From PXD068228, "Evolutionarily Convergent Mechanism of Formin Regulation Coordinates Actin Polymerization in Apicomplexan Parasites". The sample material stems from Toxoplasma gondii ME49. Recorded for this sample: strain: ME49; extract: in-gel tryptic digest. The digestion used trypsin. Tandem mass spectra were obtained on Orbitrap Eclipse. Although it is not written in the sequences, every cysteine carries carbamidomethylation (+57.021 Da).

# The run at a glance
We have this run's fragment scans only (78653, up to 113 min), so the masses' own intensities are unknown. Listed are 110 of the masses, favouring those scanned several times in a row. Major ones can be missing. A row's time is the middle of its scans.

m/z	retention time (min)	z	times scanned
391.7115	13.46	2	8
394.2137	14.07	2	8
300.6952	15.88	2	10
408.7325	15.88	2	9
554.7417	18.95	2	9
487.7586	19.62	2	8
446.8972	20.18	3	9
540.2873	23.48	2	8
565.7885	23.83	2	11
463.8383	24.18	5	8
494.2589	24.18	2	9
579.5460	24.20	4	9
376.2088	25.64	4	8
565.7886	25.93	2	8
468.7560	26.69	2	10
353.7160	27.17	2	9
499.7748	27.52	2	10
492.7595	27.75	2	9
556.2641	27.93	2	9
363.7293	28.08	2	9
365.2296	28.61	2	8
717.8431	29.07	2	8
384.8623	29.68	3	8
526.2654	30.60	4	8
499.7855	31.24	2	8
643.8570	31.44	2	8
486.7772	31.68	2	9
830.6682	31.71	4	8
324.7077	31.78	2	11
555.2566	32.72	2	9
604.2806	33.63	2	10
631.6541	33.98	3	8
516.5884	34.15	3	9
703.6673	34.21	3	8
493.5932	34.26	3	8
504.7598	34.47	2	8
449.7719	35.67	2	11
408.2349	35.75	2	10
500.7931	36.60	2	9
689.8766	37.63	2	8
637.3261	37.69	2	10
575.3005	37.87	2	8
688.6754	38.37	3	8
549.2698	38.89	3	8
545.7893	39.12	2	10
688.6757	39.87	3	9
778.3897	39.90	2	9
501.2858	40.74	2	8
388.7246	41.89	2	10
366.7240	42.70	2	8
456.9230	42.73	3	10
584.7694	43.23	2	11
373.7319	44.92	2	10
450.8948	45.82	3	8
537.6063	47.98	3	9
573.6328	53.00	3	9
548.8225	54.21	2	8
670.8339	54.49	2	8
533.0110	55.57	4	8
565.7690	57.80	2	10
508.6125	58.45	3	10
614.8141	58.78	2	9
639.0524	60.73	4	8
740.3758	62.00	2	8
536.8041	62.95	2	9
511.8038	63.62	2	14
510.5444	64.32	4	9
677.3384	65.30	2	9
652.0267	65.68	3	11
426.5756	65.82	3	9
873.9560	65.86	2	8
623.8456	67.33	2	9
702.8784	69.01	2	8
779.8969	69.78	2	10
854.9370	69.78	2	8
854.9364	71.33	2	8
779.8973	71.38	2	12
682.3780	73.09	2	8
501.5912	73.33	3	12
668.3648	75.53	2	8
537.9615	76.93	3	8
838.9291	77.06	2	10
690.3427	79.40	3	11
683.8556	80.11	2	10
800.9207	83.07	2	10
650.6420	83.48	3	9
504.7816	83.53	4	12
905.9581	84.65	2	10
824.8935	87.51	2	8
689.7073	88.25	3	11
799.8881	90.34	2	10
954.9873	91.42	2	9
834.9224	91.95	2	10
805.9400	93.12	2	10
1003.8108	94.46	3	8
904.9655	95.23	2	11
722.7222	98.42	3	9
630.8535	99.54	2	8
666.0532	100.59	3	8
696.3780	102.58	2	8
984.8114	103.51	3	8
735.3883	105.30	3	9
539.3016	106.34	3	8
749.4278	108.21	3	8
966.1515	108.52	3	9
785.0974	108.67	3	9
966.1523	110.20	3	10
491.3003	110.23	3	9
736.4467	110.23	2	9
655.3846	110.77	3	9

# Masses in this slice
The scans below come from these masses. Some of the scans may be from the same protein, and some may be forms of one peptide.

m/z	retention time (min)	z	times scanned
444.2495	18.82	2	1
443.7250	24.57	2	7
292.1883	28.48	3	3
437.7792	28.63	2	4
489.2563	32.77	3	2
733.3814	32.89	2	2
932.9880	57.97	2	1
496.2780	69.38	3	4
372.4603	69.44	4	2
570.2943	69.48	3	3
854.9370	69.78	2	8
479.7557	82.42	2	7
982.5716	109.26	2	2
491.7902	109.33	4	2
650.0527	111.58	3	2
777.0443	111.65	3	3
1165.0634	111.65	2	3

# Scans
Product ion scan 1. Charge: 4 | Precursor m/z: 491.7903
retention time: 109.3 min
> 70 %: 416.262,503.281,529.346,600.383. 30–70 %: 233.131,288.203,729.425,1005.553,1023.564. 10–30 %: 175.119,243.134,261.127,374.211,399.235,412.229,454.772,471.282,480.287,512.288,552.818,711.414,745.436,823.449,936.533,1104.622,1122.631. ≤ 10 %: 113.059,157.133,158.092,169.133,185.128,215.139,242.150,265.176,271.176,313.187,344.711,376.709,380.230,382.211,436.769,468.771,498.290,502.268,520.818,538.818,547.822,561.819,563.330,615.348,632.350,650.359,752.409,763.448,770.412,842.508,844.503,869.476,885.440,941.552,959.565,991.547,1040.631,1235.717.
Annotated peaks:
175.119 y1
288.203 y2
416.262 y3
529.346 y4
265.176 y4^2
600.383 y5
729.425 y6
842.508 y7
261.127 b2
374.211 b3
502.268 b4
615.348 b5
752.409 b6
376.709 b6^2
823.449 b7
412.229 b7^2
936.533 b8
468.771 b8^2
1023.564 b9
512.288 b9^2
1122.631 b10
561.819 b10^2
1235.717 b11
158.092 y1-NH3
271.176 y2-NH3
399.235 y3-NH3
711.414 y6-H2O
959.565 b9-CH4SO
1005.553 b9-H2O
503.281 b9-H2O^2
1104.622 b10-H2O
552.818 b10-H2O^2
233.131 a2
157.133 internal AL-CO
185.128 internal AL
215.139 internal LE-CO
242.150 internal IQ
243.134 internal LE
313.187 internal ALQ
Proposed peptides:
#1 M[Oxidation]LIQLHALSVLEALQLR - secure
Source protein: Myosin-A (O00934)

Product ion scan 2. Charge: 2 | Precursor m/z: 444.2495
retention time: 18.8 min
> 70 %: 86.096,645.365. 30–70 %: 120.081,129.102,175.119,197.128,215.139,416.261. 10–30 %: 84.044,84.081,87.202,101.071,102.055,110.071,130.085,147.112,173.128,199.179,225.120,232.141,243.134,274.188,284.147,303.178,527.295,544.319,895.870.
Annotated peaks:
175.119 y1
303.178 y2
416.261 y3
544.319 y4
645.365 y5
243.134 b2
527.295 y4-NH3
225.120 b2-H2O
102.055 a1
215.139 a2
84.044 E-H2O immonium
86.096 L/I immonium
101.071 Q immonium
Proposed peptides:
#1 ELTQIQR - secure
Source protein: Myosin-A (O00934)

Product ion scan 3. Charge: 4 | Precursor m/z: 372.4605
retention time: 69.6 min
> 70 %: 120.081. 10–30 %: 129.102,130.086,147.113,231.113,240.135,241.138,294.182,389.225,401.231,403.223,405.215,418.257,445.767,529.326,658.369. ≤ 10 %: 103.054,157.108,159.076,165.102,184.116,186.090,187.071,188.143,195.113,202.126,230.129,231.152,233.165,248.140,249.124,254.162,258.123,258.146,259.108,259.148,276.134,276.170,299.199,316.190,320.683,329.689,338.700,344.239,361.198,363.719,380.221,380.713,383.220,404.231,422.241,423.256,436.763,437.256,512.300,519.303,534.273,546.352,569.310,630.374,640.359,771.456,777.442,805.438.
Annotated peaks:
147.113 y1
294.182 y2
422.241 y3
569.310 y4
254.162 b2
401.231 b3
529.326 b4
658.369 b5
329.689 b5^2
805.438 b6
403.223 b6^2
129.102 y1-H2O
130.086 y1-NH3
276.170 y2-H2O
404.231 y3-H2O
405.215 y3-NH3
383.220 b3-H2O
512.300 b4-NH3
640.359 b5-H2O
320.683 b5-H2O^2
630.374 a5
777.442 a6
240.135 internal KE-H2O
248.140 internal FQ-CO
258.146 internal KE
276.134 internal FQ
120.081 F immonium
Proposed peptides:
#1 RPFKEFLFQFK - secure
Source protein: Myosin-A (O00934)

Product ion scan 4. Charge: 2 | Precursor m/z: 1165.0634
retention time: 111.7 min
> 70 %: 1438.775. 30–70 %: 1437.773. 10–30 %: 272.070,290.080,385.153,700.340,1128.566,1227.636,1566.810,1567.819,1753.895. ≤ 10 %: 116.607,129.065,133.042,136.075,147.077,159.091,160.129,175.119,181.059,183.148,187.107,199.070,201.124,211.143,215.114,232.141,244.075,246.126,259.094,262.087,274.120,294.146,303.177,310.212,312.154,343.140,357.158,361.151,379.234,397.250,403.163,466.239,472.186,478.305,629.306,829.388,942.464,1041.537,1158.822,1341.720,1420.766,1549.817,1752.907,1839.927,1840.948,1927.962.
Annotated peaks:
175.119 y1
232.141 y2
303.177 y3
466.239 y4
629.306 y5
700.340 y6
829.388 y7
942.464 y8
1041.537 y9
1128.566 y10
1227.636 y11
1437.773 y13
1566.810 y14
1752.907 y15
1839.927 y16
290.080 b2
403.163 b3
215.114 y2-NH3
272.070 b2-H2O
385.153 b3-H2O
472.186 b4-H2O
262.087 a2
129.065 internal AG
183.148 internal PL-CO
187.107 internal VS
201.124 internal LS
211.143 internal PL
246.126 internal CL-CO
274.120 internal CL
310.212 internal PLV
343.140 internal CLS-H2O
361.151 internal CLS
133.042 C(cam) immonium
136.075 Y immonium
159.091 W immonium
1438.775 y13 M+1
Proposed peptides:
#1 ECLSSWEPLVSVLEAYYAGR - secure
Source protein: Myosin-A (O00934)

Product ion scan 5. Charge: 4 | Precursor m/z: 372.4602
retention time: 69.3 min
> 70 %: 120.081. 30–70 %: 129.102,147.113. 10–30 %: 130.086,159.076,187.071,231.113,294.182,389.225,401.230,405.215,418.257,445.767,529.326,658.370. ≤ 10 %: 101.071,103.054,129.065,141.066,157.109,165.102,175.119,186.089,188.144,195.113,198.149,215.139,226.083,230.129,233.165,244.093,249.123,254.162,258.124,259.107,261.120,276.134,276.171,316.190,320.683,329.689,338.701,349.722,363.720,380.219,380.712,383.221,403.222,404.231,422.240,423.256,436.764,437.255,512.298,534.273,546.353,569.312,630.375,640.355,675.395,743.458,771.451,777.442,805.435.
Same precursor as scan 3 and at about the same time. Recurring here: scan 3's b5, b5^2, b6, b6^2, y1, y2, y3 and y4.
Annotated peaks:
147.113 y1
294.182 y2
422.240 y3
569.312 y4
254.162 b2
401.230 b3
529.326 b4
658.370 b5
329.689 b5^2
805.435 b6
403.222 b6^2
129.102 y1-H2O
130.086 y1-NH3
276.171 y2-H2O
404.231 y3-H2O
405.215 y3-NH3
383.221 b3-H2O
512.298 b4-NH3
640.355 b5-H2O
320.683 b5-H2O^2
630.375 a5
777.442 a6
276.134 internal FQ
101.071 Q immonium
120.081 F immonium
Proposed peptides:
#1 RPFKEFLFQFK - secure
Source protein: Myosin-A (O00934)

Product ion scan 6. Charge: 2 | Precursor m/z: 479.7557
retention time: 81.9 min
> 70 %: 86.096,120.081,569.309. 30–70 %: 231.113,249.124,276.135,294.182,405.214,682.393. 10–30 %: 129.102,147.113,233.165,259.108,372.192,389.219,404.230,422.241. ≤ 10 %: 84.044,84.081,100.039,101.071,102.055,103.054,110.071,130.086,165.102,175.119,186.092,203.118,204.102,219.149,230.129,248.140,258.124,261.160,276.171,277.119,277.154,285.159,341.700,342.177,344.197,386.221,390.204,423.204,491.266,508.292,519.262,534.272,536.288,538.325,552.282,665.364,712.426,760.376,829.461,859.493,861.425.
Compared with scan 5, the neutral mass is about 528.31 Da lighter. Shared peaks include that scan's y1, y2, y3 and y4. Moved by the same mass: that scan's b6 to 277.119 (b2 here).
Annotated peaks:
147.113 y1
294.182 y2
422.241 y3
569.309 y4
285.159 y4^2
682.393 y5
341.700 y5^2
829.461 y6
277.119 b2
390.204 b3
129.102 y1-H2O
130.086 y1-NH3
276.171 y2-H2O
277.154 y2-NH3
404.230 y3-H2O
405.214 y3-NH3
552.282 y4-NH3
665.364 y5-NH3
259.108 b2-H2O
372.192 b3-H2O
519.262 b4-H2O
102.055 a1
249.124 a2
233.165 internal FL-CO
248.140 internal FQ-CO
261.160 internal FL
276.135 internal FQ
389.219 internal LFQ
423.204 internal FQF
536.288 internal FLFQ
84.044 E-H2O immonium
84.081 K-NH3 immonium
86.096 L/I immonium
101.071 Q immonium
120.081 F immonium
Proposed peptides:
#1 EFLFQFK - secure
Source protein: Myosin-A (O00934)

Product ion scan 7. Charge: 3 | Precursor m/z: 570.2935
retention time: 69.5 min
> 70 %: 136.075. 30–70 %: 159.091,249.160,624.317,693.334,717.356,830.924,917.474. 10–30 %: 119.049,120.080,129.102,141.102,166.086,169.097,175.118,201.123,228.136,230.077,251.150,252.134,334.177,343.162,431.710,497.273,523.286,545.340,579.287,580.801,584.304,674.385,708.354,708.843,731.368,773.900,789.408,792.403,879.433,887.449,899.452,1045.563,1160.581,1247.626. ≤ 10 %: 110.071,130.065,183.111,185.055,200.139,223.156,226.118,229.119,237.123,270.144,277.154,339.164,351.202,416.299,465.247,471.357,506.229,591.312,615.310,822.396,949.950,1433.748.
Annotated peaks:
166.086 y1
237.123 y2
334.177 y3
917.474 y9
251.150 b2
465.247 b4
579.287 b5
693.334 b6
792.403 b7
879.433 b8
1247.626 b12
624.317 b12^2
899.452 y9-H2O
431.710 b8-NH3^2
615.310 b12-H2O^2
223.156 a2
252.134 internal PAT-H2O
270.144 internal PAT
497.273 internal PATVQ
110.071 H immonium
120.080 F immonium
Proposed peptides:
#1 HLVDNNVSPATVQPAF - secure
Source protein: Myosin-A (O00934)
Probable second peptide in the scan: YLDNLNLWSDKQDEELRK (4+), giving b2 277.154, y3 416.299, y4 545.340, y5 674.385, y6 789.408, y8 1045.563

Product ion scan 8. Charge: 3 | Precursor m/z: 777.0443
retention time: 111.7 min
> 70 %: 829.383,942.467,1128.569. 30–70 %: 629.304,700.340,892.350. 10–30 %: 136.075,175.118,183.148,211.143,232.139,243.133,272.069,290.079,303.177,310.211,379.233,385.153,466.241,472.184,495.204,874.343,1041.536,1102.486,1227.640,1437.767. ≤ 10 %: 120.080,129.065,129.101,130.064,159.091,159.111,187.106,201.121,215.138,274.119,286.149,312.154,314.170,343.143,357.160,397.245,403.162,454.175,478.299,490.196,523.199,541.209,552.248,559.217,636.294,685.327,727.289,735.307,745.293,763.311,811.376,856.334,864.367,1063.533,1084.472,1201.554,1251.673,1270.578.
Same neutral mass as scan 4, at another charge and at about the same time. Recurring here: scan 4's y5, y6, y7, y8, y9, y10, y11 and y13.
Annotated peaks:
175.118 y1
232.139 y2
303.177 y3
466.241 y4
629.304 y5
700.340 y6
829.383 y7
942.467 y8
1041.536 y9
1128.569 y10
1227.640 y11
1437.767 y13
290.079 b2
403.162 b3
490.196 b4
763.311 b6
892.350 b7
1102.486 b9
1201.554 b10
286.149 y3-NH3
811.376 y7-H2O
272.069 b2-H2O
385.153 b3-H2O
472.184 b4-H2O
559.217 b5-H2O
745.293 b6-H2O
874.343 b7-H2O
1084.472 b9-H2O
1270.578 b11-H2O
129.065 internal AG
159.111 internal VS-CO
183.148 internal PL-CO
187.106 internal VS
201.121 internal LS
211.143 internal PL
215.138 internal LE-CO
243.133 internal LE
274.119 internal CL
310.211 internal PLV
314.170 internal LEA
397.245 internal PLVS
136.075 Y immonium
159.091 W immonium
Proposed peptides:
#1 ECLSSWEPLVSVLEAYYAGR - secure
Source protein: Myosin-A (O00934)

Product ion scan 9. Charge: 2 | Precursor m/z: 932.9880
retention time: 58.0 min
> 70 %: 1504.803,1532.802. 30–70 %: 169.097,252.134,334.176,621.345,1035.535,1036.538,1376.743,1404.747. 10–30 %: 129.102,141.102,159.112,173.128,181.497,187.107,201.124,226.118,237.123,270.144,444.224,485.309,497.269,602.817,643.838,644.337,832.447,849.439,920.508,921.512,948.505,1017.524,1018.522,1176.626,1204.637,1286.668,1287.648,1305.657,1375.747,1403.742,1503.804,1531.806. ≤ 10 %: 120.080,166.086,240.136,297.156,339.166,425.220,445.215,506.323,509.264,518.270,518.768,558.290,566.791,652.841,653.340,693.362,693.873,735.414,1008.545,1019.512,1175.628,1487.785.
Compared with scan 7, this peptide measures about 156.10 Da heavier. The peaks in common include that scan's y1, y2 and y3. Moved by the same mass: that scan's b4 to 621.345 (b5 here), b6 to 849.439 (b7 here), b7 to 948.505 (b8 here), b8 to 1035.535 (b9 here), b12 to 1403.742 (b13 here).
Annotated peaks:
166.086 y1
237.123 y2
334.176 y3
506.323 b4
621.345 b5
849.439 b7
948.505 b8
1035.535 b9
518.270 b9^2
566.791 b10^2
652.841 b12^2
1403.742 b13
1531.806 b14
444.224 y4-H2O
445.215 y4-NH3
644.337 y6-H2O
1017.524 b9-H2O
1018.522 b9-NH3
509.264 b9-H2O^2
558.290 b10-NH3^2
1286.668 b12-H2O
1287.648 b12-NH3
643.838 b12-H2O^2
693.362 b13-H2O^2
920.508 a8
1375.747 a13
1503.804 a14
252.134 internal PAT-H2O
270.144 internal PAT
297.156 internal QPA
497.269 internal PATVQ
120.080 F immonium
653.340 b12^2 M+1
921.512 a8 M+1
1036.538 b9 M+1
Proposed peptides:
#1 RHLVDNNVSPATVQPAF - secure
Source protein: Myosin-A (O00934)

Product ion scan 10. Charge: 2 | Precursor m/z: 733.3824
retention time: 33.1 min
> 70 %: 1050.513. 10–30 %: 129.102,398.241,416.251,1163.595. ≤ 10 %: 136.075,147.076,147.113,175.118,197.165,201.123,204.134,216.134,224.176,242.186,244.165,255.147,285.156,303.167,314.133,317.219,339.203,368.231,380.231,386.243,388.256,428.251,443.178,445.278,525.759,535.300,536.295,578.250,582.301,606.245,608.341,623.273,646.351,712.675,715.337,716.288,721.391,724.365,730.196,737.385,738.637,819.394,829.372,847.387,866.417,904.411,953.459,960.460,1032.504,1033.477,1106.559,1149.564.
Annotated peaks:
147.113 y1
204.134 y2
317.219 y3
445.278 y4
608.341 y5
737.385 y6
953.459 y8
1050.513 y9
525.759 y9^2
1163.595 y10
582.301 y10^2
646.351 y11^2
303.167 b3
416.251 b4
129.102 y1-H2O
428.251 y4-NH3
1032.504 y9-H2O
1033.477 y9-NH3
285.156 b3-H2O
398.241 b4-H2O
147.076 a2
388.256 a4
216.134 internal SK
242.186 internal KL
314.133 internal PSE
443.178 internal PSEE
606.245 internal PSEEY
136.075 Y immonium
Proposed peptides:
#1 SSKLPSEEYQLGK - secure
Source protein: Myosin-A (O00934)

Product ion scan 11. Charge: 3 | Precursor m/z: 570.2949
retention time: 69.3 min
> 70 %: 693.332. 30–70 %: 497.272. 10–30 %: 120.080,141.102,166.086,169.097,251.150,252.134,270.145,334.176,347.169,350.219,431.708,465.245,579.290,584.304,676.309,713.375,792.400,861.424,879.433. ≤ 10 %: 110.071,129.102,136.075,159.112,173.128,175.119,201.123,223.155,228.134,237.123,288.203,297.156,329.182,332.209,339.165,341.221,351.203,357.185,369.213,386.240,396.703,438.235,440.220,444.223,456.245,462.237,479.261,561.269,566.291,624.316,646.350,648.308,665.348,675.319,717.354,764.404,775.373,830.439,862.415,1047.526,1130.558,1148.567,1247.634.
Same precursor as scan 7 and at about the same time. Shared peaks include that scan's b6, b7, b8, b12, b12^2, y1, y2 and y3.
Annotated peaks:
166.086 y1
237.123 y2
334.176 y3
462.237 y4
830.439 y8
251.150 b2
350.219 b3
465.245 b4
579.290 b5
693.332 b6
347.169 b6^2
792.400 b7
396.703 b7^2
879.433 b8
440.220 b8^2
1047.526 b10
1148.567 b11
1247.634 b12
624.316 b12^2
444.223 y4-H2O
332.209 b3-H2O
675.319 b6-H2O
676.309 b6-NH3
775.373 b7-NH3
861.424 b8-H2O
431.708 b8-NH3^2
1130.558 b11-H2O
223.155 a2
764.404 a7
141.102 internal PA-CO
169.097 internal PA
173.128 internal TV-CO
201.123 internal TV
228.134 internal VQ
252.134 internal PAT-H2O
270.145 internal PAT
297.156 internal QPA
329.182 internal TVQ
369.213 internal PATV
497.272 internal PATVQ
110.071 H immonium
120.080 F immonium
Proposed peptides:
#1 HLVDNNVSPATVQPAF - secure
Source protein: Myosin-A (O00934)

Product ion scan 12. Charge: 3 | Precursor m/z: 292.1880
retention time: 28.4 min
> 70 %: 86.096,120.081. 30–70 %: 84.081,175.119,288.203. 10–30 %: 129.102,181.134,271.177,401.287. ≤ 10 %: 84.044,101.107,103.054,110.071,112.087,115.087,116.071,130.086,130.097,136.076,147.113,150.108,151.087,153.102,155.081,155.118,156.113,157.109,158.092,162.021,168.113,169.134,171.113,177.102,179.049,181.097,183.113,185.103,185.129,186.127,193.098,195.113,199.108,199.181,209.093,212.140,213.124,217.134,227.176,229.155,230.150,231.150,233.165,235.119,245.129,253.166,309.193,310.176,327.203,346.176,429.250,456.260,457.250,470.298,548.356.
Annotated peaks:
175.119 y1
288.203 y2
401.287 y3
548.356 y4
230.150 b2
327.203 b3
157.109 y1-H2O
158.092 y1-NH3
271.177 y2-NH3
212.140 b2-H2O
213.124 b2-NH3
309.193 b3-H2O
310.176 b3-NH3
456.260 b4-H2O
457.250 b4-NH3
101.107 a1
171.113 internal TP-CO
181.097 internal TP-H2O
199.108 internal TP
199.181 internal II-CO
217.134 internal PF-CO
227.176 internal II
245.129 internal PF
346.176 internal TPF
84.081 K-NH3 immonium
86.096 L/I immonium
112.087 R-NH3 immonium
120.081 F immonium
Proposed peptides:
#1 KTPFIIR - secure
Source protein: Myosin-A (O00934)

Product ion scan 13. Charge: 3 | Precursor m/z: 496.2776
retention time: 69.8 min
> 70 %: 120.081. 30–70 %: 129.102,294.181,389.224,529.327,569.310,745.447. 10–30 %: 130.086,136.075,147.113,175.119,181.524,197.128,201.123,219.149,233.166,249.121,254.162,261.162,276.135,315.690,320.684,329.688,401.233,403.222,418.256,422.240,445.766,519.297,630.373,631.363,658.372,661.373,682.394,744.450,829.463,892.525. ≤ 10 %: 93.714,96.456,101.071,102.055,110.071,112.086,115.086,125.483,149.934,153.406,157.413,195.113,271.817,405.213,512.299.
Same neutral mass as scan 5, at another charge and at about the same time. Shared peaks include that scan's b4, b5, b5^2, b6^2, y1, y2, y3 and y4.
Annotated peaks:
147.113 y1
294.181 y2
422.240 y3
569.310 y4
682.394 y5
829.463 y6
254.162 b2
401.233 b3
529.327 b4
658.372 b5
329.688 b5^2
403.222 b6^2
129.102 y1-H2O
130.086 y1-NH3
405.213 y3-NH3
512.299 b4-NH3
320.684 b5-H2O^2
630.373 a5
233.166 internal FL-CO
261.162 internal FL
276.135 internal FQ
101.071 Q immonium
102.055 E immonium
112.086 R-NH3 immonium
120.081 F immonium
Proposed peptides:
#1 RPFKEFLFQFK - secure
Source protein: Myosin-A (O00934)

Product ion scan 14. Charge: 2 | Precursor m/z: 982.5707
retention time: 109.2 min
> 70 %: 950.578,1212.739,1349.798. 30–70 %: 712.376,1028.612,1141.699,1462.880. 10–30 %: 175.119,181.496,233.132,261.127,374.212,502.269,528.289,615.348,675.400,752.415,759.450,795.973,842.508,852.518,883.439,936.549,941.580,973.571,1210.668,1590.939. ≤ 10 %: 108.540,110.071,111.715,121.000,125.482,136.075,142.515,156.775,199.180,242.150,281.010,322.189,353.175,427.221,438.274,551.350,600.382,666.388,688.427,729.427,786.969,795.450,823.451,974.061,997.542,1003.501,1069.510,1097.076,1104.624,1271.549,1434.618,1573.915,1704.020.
Same neutral mass as scan 1, at another charge and at about the same time. Recurring here: scan 1's b4, b5, b6, b7, y1, y5, y6 and y7.
Annotated peaks:
175.119 y1
600.382 y5
729.427 y6
842.508 y7
941.580 y8
1028.612 y9
1141.699 y10
1212.739 y11
1349.798 y12
675.400 y12^2
1462.880 y13
1590.939 y14
795.973 y14^2
1704.020 y15
852.518 y15^2
261.127 b2
374.212 b3
502.269 b4
615.348 b5
752.415 b6
823.451 b7
666.388 y12-H2O^2
1573.915 y14-NH3
786.969 y14-H2O^2
438.274 b4-CH4SO
759.450 b7-CH4SO
1104.624 b10-H2O
233.132 a2
950.578 parent-CH4SO^2
973.571 parent-H2O^2
974.061 parent-NH3^2
242.150 internal IQ
322.189 internal LHA
110.071 H immonium
Proposed peptides:
#1 M[Oxidation]LIQLHALSVLEALQLR - secure
Source protein: Myosin-A (O00934)

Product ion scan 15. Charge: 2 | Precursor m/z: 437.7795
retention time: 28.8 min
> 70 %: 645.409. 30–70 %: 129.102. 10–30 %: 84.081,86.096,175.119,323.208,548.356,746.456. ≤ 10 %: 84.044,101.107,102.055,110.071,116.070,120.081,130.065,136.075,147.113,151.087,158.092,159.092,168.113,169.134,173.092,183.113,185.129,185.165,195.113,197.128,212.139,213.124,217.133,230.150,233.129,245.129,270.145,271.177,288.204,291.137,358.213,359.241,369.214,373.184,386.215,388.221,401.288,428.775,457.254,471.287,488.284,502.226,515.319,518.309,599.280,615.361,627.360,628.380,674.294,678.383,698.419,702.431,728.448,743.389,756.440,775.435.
The same neutral mass as scan 12, in a different charge state and at about the same time. The peaks in common include that scan's b2, y1, y2, y3 and y4.
Annotated peaks:
175.119 y1
288.204 y2
401.288 y3
548.356 y4
645.409 y5
323.208 y5^2
746.456 y6
230.150 b2
158.092 y1-NH3
271.177 y2-NH3
628.380 y5-NH3
728.448 y6-H2O
212.139 b2-H2O
213.124 b2-NH3
101.107 a1
428.775 parent-H2O^2
217.133 internal PF-CO
245.129 internal PF
358.213 internal PFI
84.081 K-NH3 immonium
86.096 L/I immonium
120.081 F immonium
Proposed peptides:
#1 KTPFIIR - secure
Source protein: Myosin-A (O00934)

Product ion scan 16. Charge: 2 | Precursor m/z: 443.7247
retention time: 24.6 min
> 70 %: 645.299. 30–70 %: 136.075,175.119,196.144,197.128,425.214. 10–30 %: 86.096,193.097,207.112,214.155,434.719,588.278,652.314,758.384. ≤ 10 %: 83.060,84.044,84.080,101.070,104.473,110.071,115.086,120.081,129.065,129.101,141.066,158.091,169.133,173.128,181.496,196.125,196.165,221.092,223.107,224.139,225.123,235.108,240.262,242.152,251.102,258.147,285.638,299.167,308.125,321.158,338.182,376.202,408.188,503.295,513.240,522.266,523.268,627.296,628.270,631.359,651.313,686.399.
Annotated peaks:
175.119 y1
338.182 y2
425.214 y3
588.278 y4
645.299 y5
758.384 y6
242.152 b2
158.091 y1-NH3
321.158 y2-NH3
408.188 y3-NH3
285.638 y4-H2O^2
628.270 y5-NH3
224.139 b2-H2O
225.123 b2-NH3
101.070 a1
214.155 a2
434.719 parent-H2O^2
193.097 internal GY-CO
221.092 internal GY
223.107 internal YS-CO
251.102 internal YS
308.125 internal GYS
84.044 Q-NH3 immonium
86.096 L/I immonium
136.075 Y immonium
Proposed peptides:
#1 QLGYSYR - secure
Source protein: Myosin-A (O00934)

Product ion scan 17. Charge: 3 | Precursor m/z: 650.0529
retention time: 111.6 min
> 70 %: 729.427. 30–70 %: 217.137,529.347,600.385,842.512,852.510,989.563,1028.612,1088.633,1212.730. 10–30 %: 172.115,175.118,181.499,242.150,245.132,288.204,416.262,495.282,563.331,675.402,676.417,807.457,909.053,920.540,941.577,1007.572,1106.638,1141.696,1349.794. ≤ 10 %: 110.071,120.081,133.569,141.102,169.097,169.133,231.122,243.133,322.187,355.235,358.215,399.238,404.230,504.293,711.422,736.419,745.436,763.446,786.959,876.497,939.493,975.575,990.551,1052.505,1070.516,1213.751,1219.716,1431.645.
Relative to scan 14, the neutral mass is about 15.99 Da lighter. Recurring here: that scan's y7, y8, y9, y10, y11, y12, y12^2 and y15^2. Moved by the same mass: that scan's b2 to 245.132, b3 to 358.215, b6 to 736.419, b7 to 807.457.
Annotated peaks:
175.118 y1
288.204 y2
416.262 y3
529.347 y4
600.385 y5
729.427 y6
842.512 y7
941.577 y8
1028.612 y9
1141.696 y10
1212.730 y11
1349.794 y12
675.402 y12^2
852.510 y15^2
909.053 y16^2
245.132 b2
358.215 b3
736.419 b6
807.457 b7
404.230 b7^2
920.540 b8
1007.572 b9
504.293 b9^2
1106.638 b10
1219.716 b11
399.238 y3-NH3
711.422 y6-H2O
786.959 y14-H2O^2
989.563 b9-H2O
990.551 b9-NH3
495.282 b9-H2O^2
1088.633 b10-H2O
217.137 a2
242.150 internal IQ
243.133 internal LE
322.187 internal LHA
355.235 internal LIQ
110.071 H immonium
Proposed peptides:
#1 MLIQLHALSVLEALQLR - secure
Source protein: Myosin-A (O00934)

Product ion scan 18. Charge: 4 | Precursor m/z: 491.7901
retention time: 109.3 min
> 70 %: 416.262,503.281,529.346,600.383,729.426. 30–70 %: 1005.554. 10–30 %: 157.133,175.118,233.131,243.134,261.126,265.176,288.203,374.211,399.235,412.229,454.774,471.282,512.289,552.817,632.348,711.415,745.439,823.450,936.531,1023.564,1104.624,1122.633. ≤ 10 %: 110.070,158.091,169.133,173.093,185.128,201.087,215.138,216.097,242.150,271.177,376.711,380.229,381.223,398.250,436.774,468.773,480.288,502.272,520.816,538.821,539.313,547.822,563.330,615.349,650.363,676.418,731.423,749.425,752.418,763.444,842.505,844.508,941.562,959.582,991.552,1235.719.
Same precursor as scan 1 and at about the same time. The peaks in common include that scan's y1, y2, y3, y4, y4^2, y5, y6 and y7.
Annotated peaks:
175.118 y1
288.203 y2
416.262 y3
529.346 y4
265.176 y4^2
600.383 y5
729.426 y6
842.505 y7
261.126 b2
374.211 b3
502.272 b4
615.349 b5
752.418 b6
376.711 b6^2
823.450 b7
412.229 b7^2
936.531 b8
468.773 b8^2
1023.564 b9
512.289 b9^2
1122.633 b10
1235.719 b11
158.091 y1-NH3
271.177 y2-NH3
398.250 y3-H2O
399.235 y3-NH3
711.415 y6-H2O
1005.554 b9-H2O
503.281 b9-H2O^2
1104.624 b10-H2O
552.817 b10-H2O^2
233.131 a2
157.133 internal AL-CO
173.093 internal EA-CO
185.128 internal AL
201.087 internal EA
215.138 internal LE-CO
242.150 internal IQ
243.134 internal LE
110.070 H immonium
Proposed peptides:
#1 M[Oxidation]LIQLHALSVLEALQLR - secure
Source protein: Myosin-A (O00934)

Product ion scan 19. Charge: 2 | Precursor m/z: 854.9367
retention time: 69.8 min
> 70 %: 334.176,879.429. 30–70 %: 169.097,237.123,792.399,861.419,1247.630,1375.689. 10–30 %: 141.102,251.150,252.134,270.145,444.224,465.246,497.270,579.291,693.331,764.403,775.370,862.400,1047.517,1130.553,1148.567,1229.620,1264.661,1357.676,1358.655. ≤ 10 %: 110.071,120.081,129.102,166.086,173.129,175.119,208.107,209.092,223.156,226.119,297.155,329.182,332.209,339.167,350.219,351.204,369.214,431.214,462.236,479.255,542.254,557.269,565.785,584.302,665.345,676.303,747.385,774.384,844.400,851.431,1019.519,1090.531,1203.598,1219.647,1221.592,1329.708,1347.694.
Same neutral mass as scan 7, at another charge and at about the same time. The peaks in common include that scan's b5, b6, b7, b8, b12, y1, y2 and y3.
Annotated peaks:
166.086 y1
237.123 y2
334.176 y3
462.236 y4
251.150 b2
350.219 b3
465.246 b4
579.291 b5
693.331 b6
792.399 b7
879.429 b8
1047.517 b10
1148.567 b11
1247.630 b12
1375.689 b13
444.224 y4-H2O
332.209 b3-H2O
676.303 b6-NH3
774.384 b7-H2O
775.370 b7-NH3
861.419 b8-H2O
862.400 b8-NH3
431.214 b8-H2O^2
1130.553 b11-H2O
565.785 b11-H2O^2
1229.620 b12-H2O
1357.676 b13-H2O
1358.655 b13-NH3
223.156 a2
764.403 a7
851.431 a8
1019.519 a10
1219.647 a12
1347.694 a13
141.102 internal PA-CO
169.097 internal PA
226.119 internal QP
252.134 internal PAT-H2O
270.145 internal PAT
297.155 internal QPA
329.182 internal TVQ
369.214 internal PATV
497.270 internal PATVQ
110.071 H immonium
120.081 F immonium
Proposed peptides:
#1 HLVDNNVSPATVQPAF - secure
Source protein: Myosin-A (O00934)

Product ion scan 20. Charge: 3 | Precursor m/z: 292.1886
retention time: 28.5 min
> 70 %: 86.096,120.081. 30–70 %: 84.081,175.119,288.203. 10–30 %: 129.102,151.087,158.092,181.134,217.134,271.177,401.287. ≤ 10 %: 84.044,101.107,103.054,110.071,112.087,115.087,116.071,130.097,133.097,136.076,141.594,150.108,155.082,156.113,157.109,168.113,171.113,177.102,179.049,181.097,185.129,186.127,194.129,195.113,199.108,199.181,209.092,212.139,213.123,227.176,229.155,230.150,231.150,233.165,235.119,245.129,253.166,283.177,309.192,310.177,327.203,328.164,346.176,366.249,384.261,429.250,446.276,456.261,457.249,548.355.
Same neutral mass as scan 15, in a different charge state and at about the same time. The peaks in common include that scan's b2, y1, y2, y3 and y4.
Annotated peaks:
175.119 y1
288.203 y2
401.287 y3
548.355 y4
230.150 b2
327.203 b3
157.109 y1-H2O
158.092 y1-NH3
271.177 y2-NH3
384.261 y3-NH3
212.139 b2-H2O
213.123 b2-NH3
309.192 b3-H2O
310.177 b3-NH3
456.261 b4-H2O
457.249 b4-NH3
101.107 a1
171.113 internal TP-CO
181.097 internal TP-H2O
199.108 internal TP
199.181 internal II-CO
217.134 internal PF-CO
227.176 internal II
245.129 internal PF
328.164 internal TPF-H2O
346.176 internal TPF
84.081 K-NH3 immonium
86.096 L/I immonium
112.087 R-NH3 immonium
120.081 F immonium
Proposed peptides:
#1 KTPFIIR - secure
Source protein: Myosin-A (O00934)

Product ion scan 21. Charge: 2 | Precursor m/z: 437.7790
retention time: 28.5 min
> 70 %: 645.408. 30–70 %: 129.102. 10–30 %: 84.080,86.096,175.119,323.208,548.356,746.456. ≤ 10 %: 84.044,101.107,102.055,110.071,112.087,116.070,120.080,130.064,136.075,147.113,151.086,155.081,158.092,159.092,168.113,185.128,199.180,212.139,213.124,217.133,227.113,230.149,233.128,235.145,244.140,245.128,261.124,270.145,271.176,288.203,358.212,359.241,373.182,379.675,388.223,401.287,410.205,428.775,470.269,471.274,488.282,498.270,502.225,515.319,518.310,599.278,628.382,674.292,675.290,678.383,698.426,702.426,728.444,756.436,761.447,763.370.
The same neutral mass as scan 20, in a different charge state and at about the same time. Recurring here: that scan's b2, y1, y2, y3 and y4.
Annotated peaks:
175.119 y1
288.203 y2
401.287 y3
548.356 y4
645.408 y5
323.208 y5^2
746.456 y6
230.149 b2
158.092 y1-NH3
271.176 y2-NH3
628.382 y5-NH3
728.444 y6-H2O
212.139 b2-H2O
213.124 b2-NH3
101.107 a1
428.775 parent-H2O^2
217.133 internal PF-CO
245.128 internal PF
358.212 internal PFI
84.080 K-NH3 immonium
86.096 L/I immonium
112.087 R-NH3 immonium
120.080 F immonium
Proposed peptides:
#1 KTPFIIR - secure
Source protein: Myosin-A (O00934)

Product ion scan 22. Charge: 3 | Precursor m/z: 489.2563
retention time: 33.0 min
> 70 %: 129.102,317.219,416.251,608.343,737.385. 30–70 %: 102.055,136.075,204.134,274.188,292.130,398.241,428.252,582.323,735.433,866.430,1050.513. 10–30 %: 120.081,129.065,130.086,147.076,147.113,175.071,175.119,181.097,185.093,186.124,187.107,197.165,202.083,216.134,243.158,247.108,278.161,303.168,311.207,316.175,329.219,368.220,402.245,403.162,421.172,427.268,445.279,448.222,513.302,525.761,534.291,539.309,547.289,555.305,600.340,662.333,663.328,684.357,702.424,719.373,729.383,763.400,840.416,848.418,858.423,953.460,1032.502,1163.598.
Same neutral mass as scan 10, at another charge and at about the same time. Recurring here: that scan's y3, y4, y5, y6, y8, y9, y9^2 and y10.
Annotated peaks:
147.113 y1
204.134 y2
317.219 y3
445.279 y4
608.343 y5
737.385 y6
866.430 y7
953.460 y8
1050.513 y9
525.761 y9^2
1163.598 y10
175.071 b2
303.168 b3
416.251 b4
513.302 b5
600.340 b6
729.383 b7
858.423 b8
129.102 y1-H2O
130.086 y1-NH3
186.124 y2-H2O
187.107 y2-NH3
427.268 y4-H2O
428.252 y4-NH3
719.373 y6-H2O
848.418 y7-H2O
1032.502 y9-H2O
398.241 b4-H2O
582.323 b6-H2O
840.416 b8-H2O
147.076 a2
185.093 internal PS
216.134 internal SK
292.130 internal YQ
311.207 internal SKL-H2O
329.219 internal SKL
403.162 internal EYQ-H2O
421.172 internal EYQ
102.055 E immonium
136.075 Y immonium
Proposed peptides:
#1 SSKLPSEEYQLGK - secure
Source protein: Myosin-A (O00934)

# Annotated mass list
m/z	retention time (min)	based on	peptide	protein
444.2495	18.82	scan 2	ELTQIQR	Myosin-A (O00934)
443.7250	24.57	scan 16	QLGYSYR	Myosin-A (O00934)
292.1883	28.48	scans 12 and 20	KTPFIIR	Myosin-A (O00934)
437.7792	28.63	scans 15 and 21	KTPFIIR	Myosin-A (O00934)
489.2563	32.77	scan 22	SSKLPSEEYQLGK	Myosin-A (O00934)
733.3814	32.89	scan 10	SSKLPSEEYQLGK	Myosin-A (O00934)
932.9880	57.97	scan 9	RHLVDNNVSPATVQPAF	Myosin-A (O00934)
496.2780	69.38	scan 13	RPFKEFLFQFK	Myosin-A (O00934)
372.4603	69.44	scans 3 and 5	RPFKEFLFQFK	Myosin-A (O00934)
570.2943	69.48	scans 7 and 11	HLVDNNVSPATVQPAF	Myosin-A (O00934)
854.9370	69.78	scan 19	HLVDNNVSPATVQPAF	Myosin-A (O00934)
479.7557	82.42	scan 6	EFLFQFK	Myosin-A (O00934)
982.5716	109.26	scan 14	M[Oxidation]LIQLHALSVLEALQLR	Myosin-A (O00934)
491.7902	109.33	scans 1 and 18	M[Oxidation]LIQLHALSVLEALQLR	Myosin-A (O00934)
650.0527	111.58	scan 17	MLIQLHALSVLEALQLR	Myosin-A (O00934)
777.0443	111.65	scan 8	ECLSSWEPLVSVLEAYYAGR	Myosin-A (O00934)
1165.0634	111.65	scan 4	ECLSSWEPLVSVLEAYYAGR	Myosin-A (O00934)

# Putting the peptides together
- Scans 1, 2, 3, 4, 5, 6, 7, 8, 9, 10, 11, 12, 13, 14, 15, 16, 17, 18, 19, 20, 21 and 22: 10 peptides of Myosin-A (O00934). These scans cover residues 685-719, 743-755, 767-793, 802-808 and 815-831 of its 831 residues.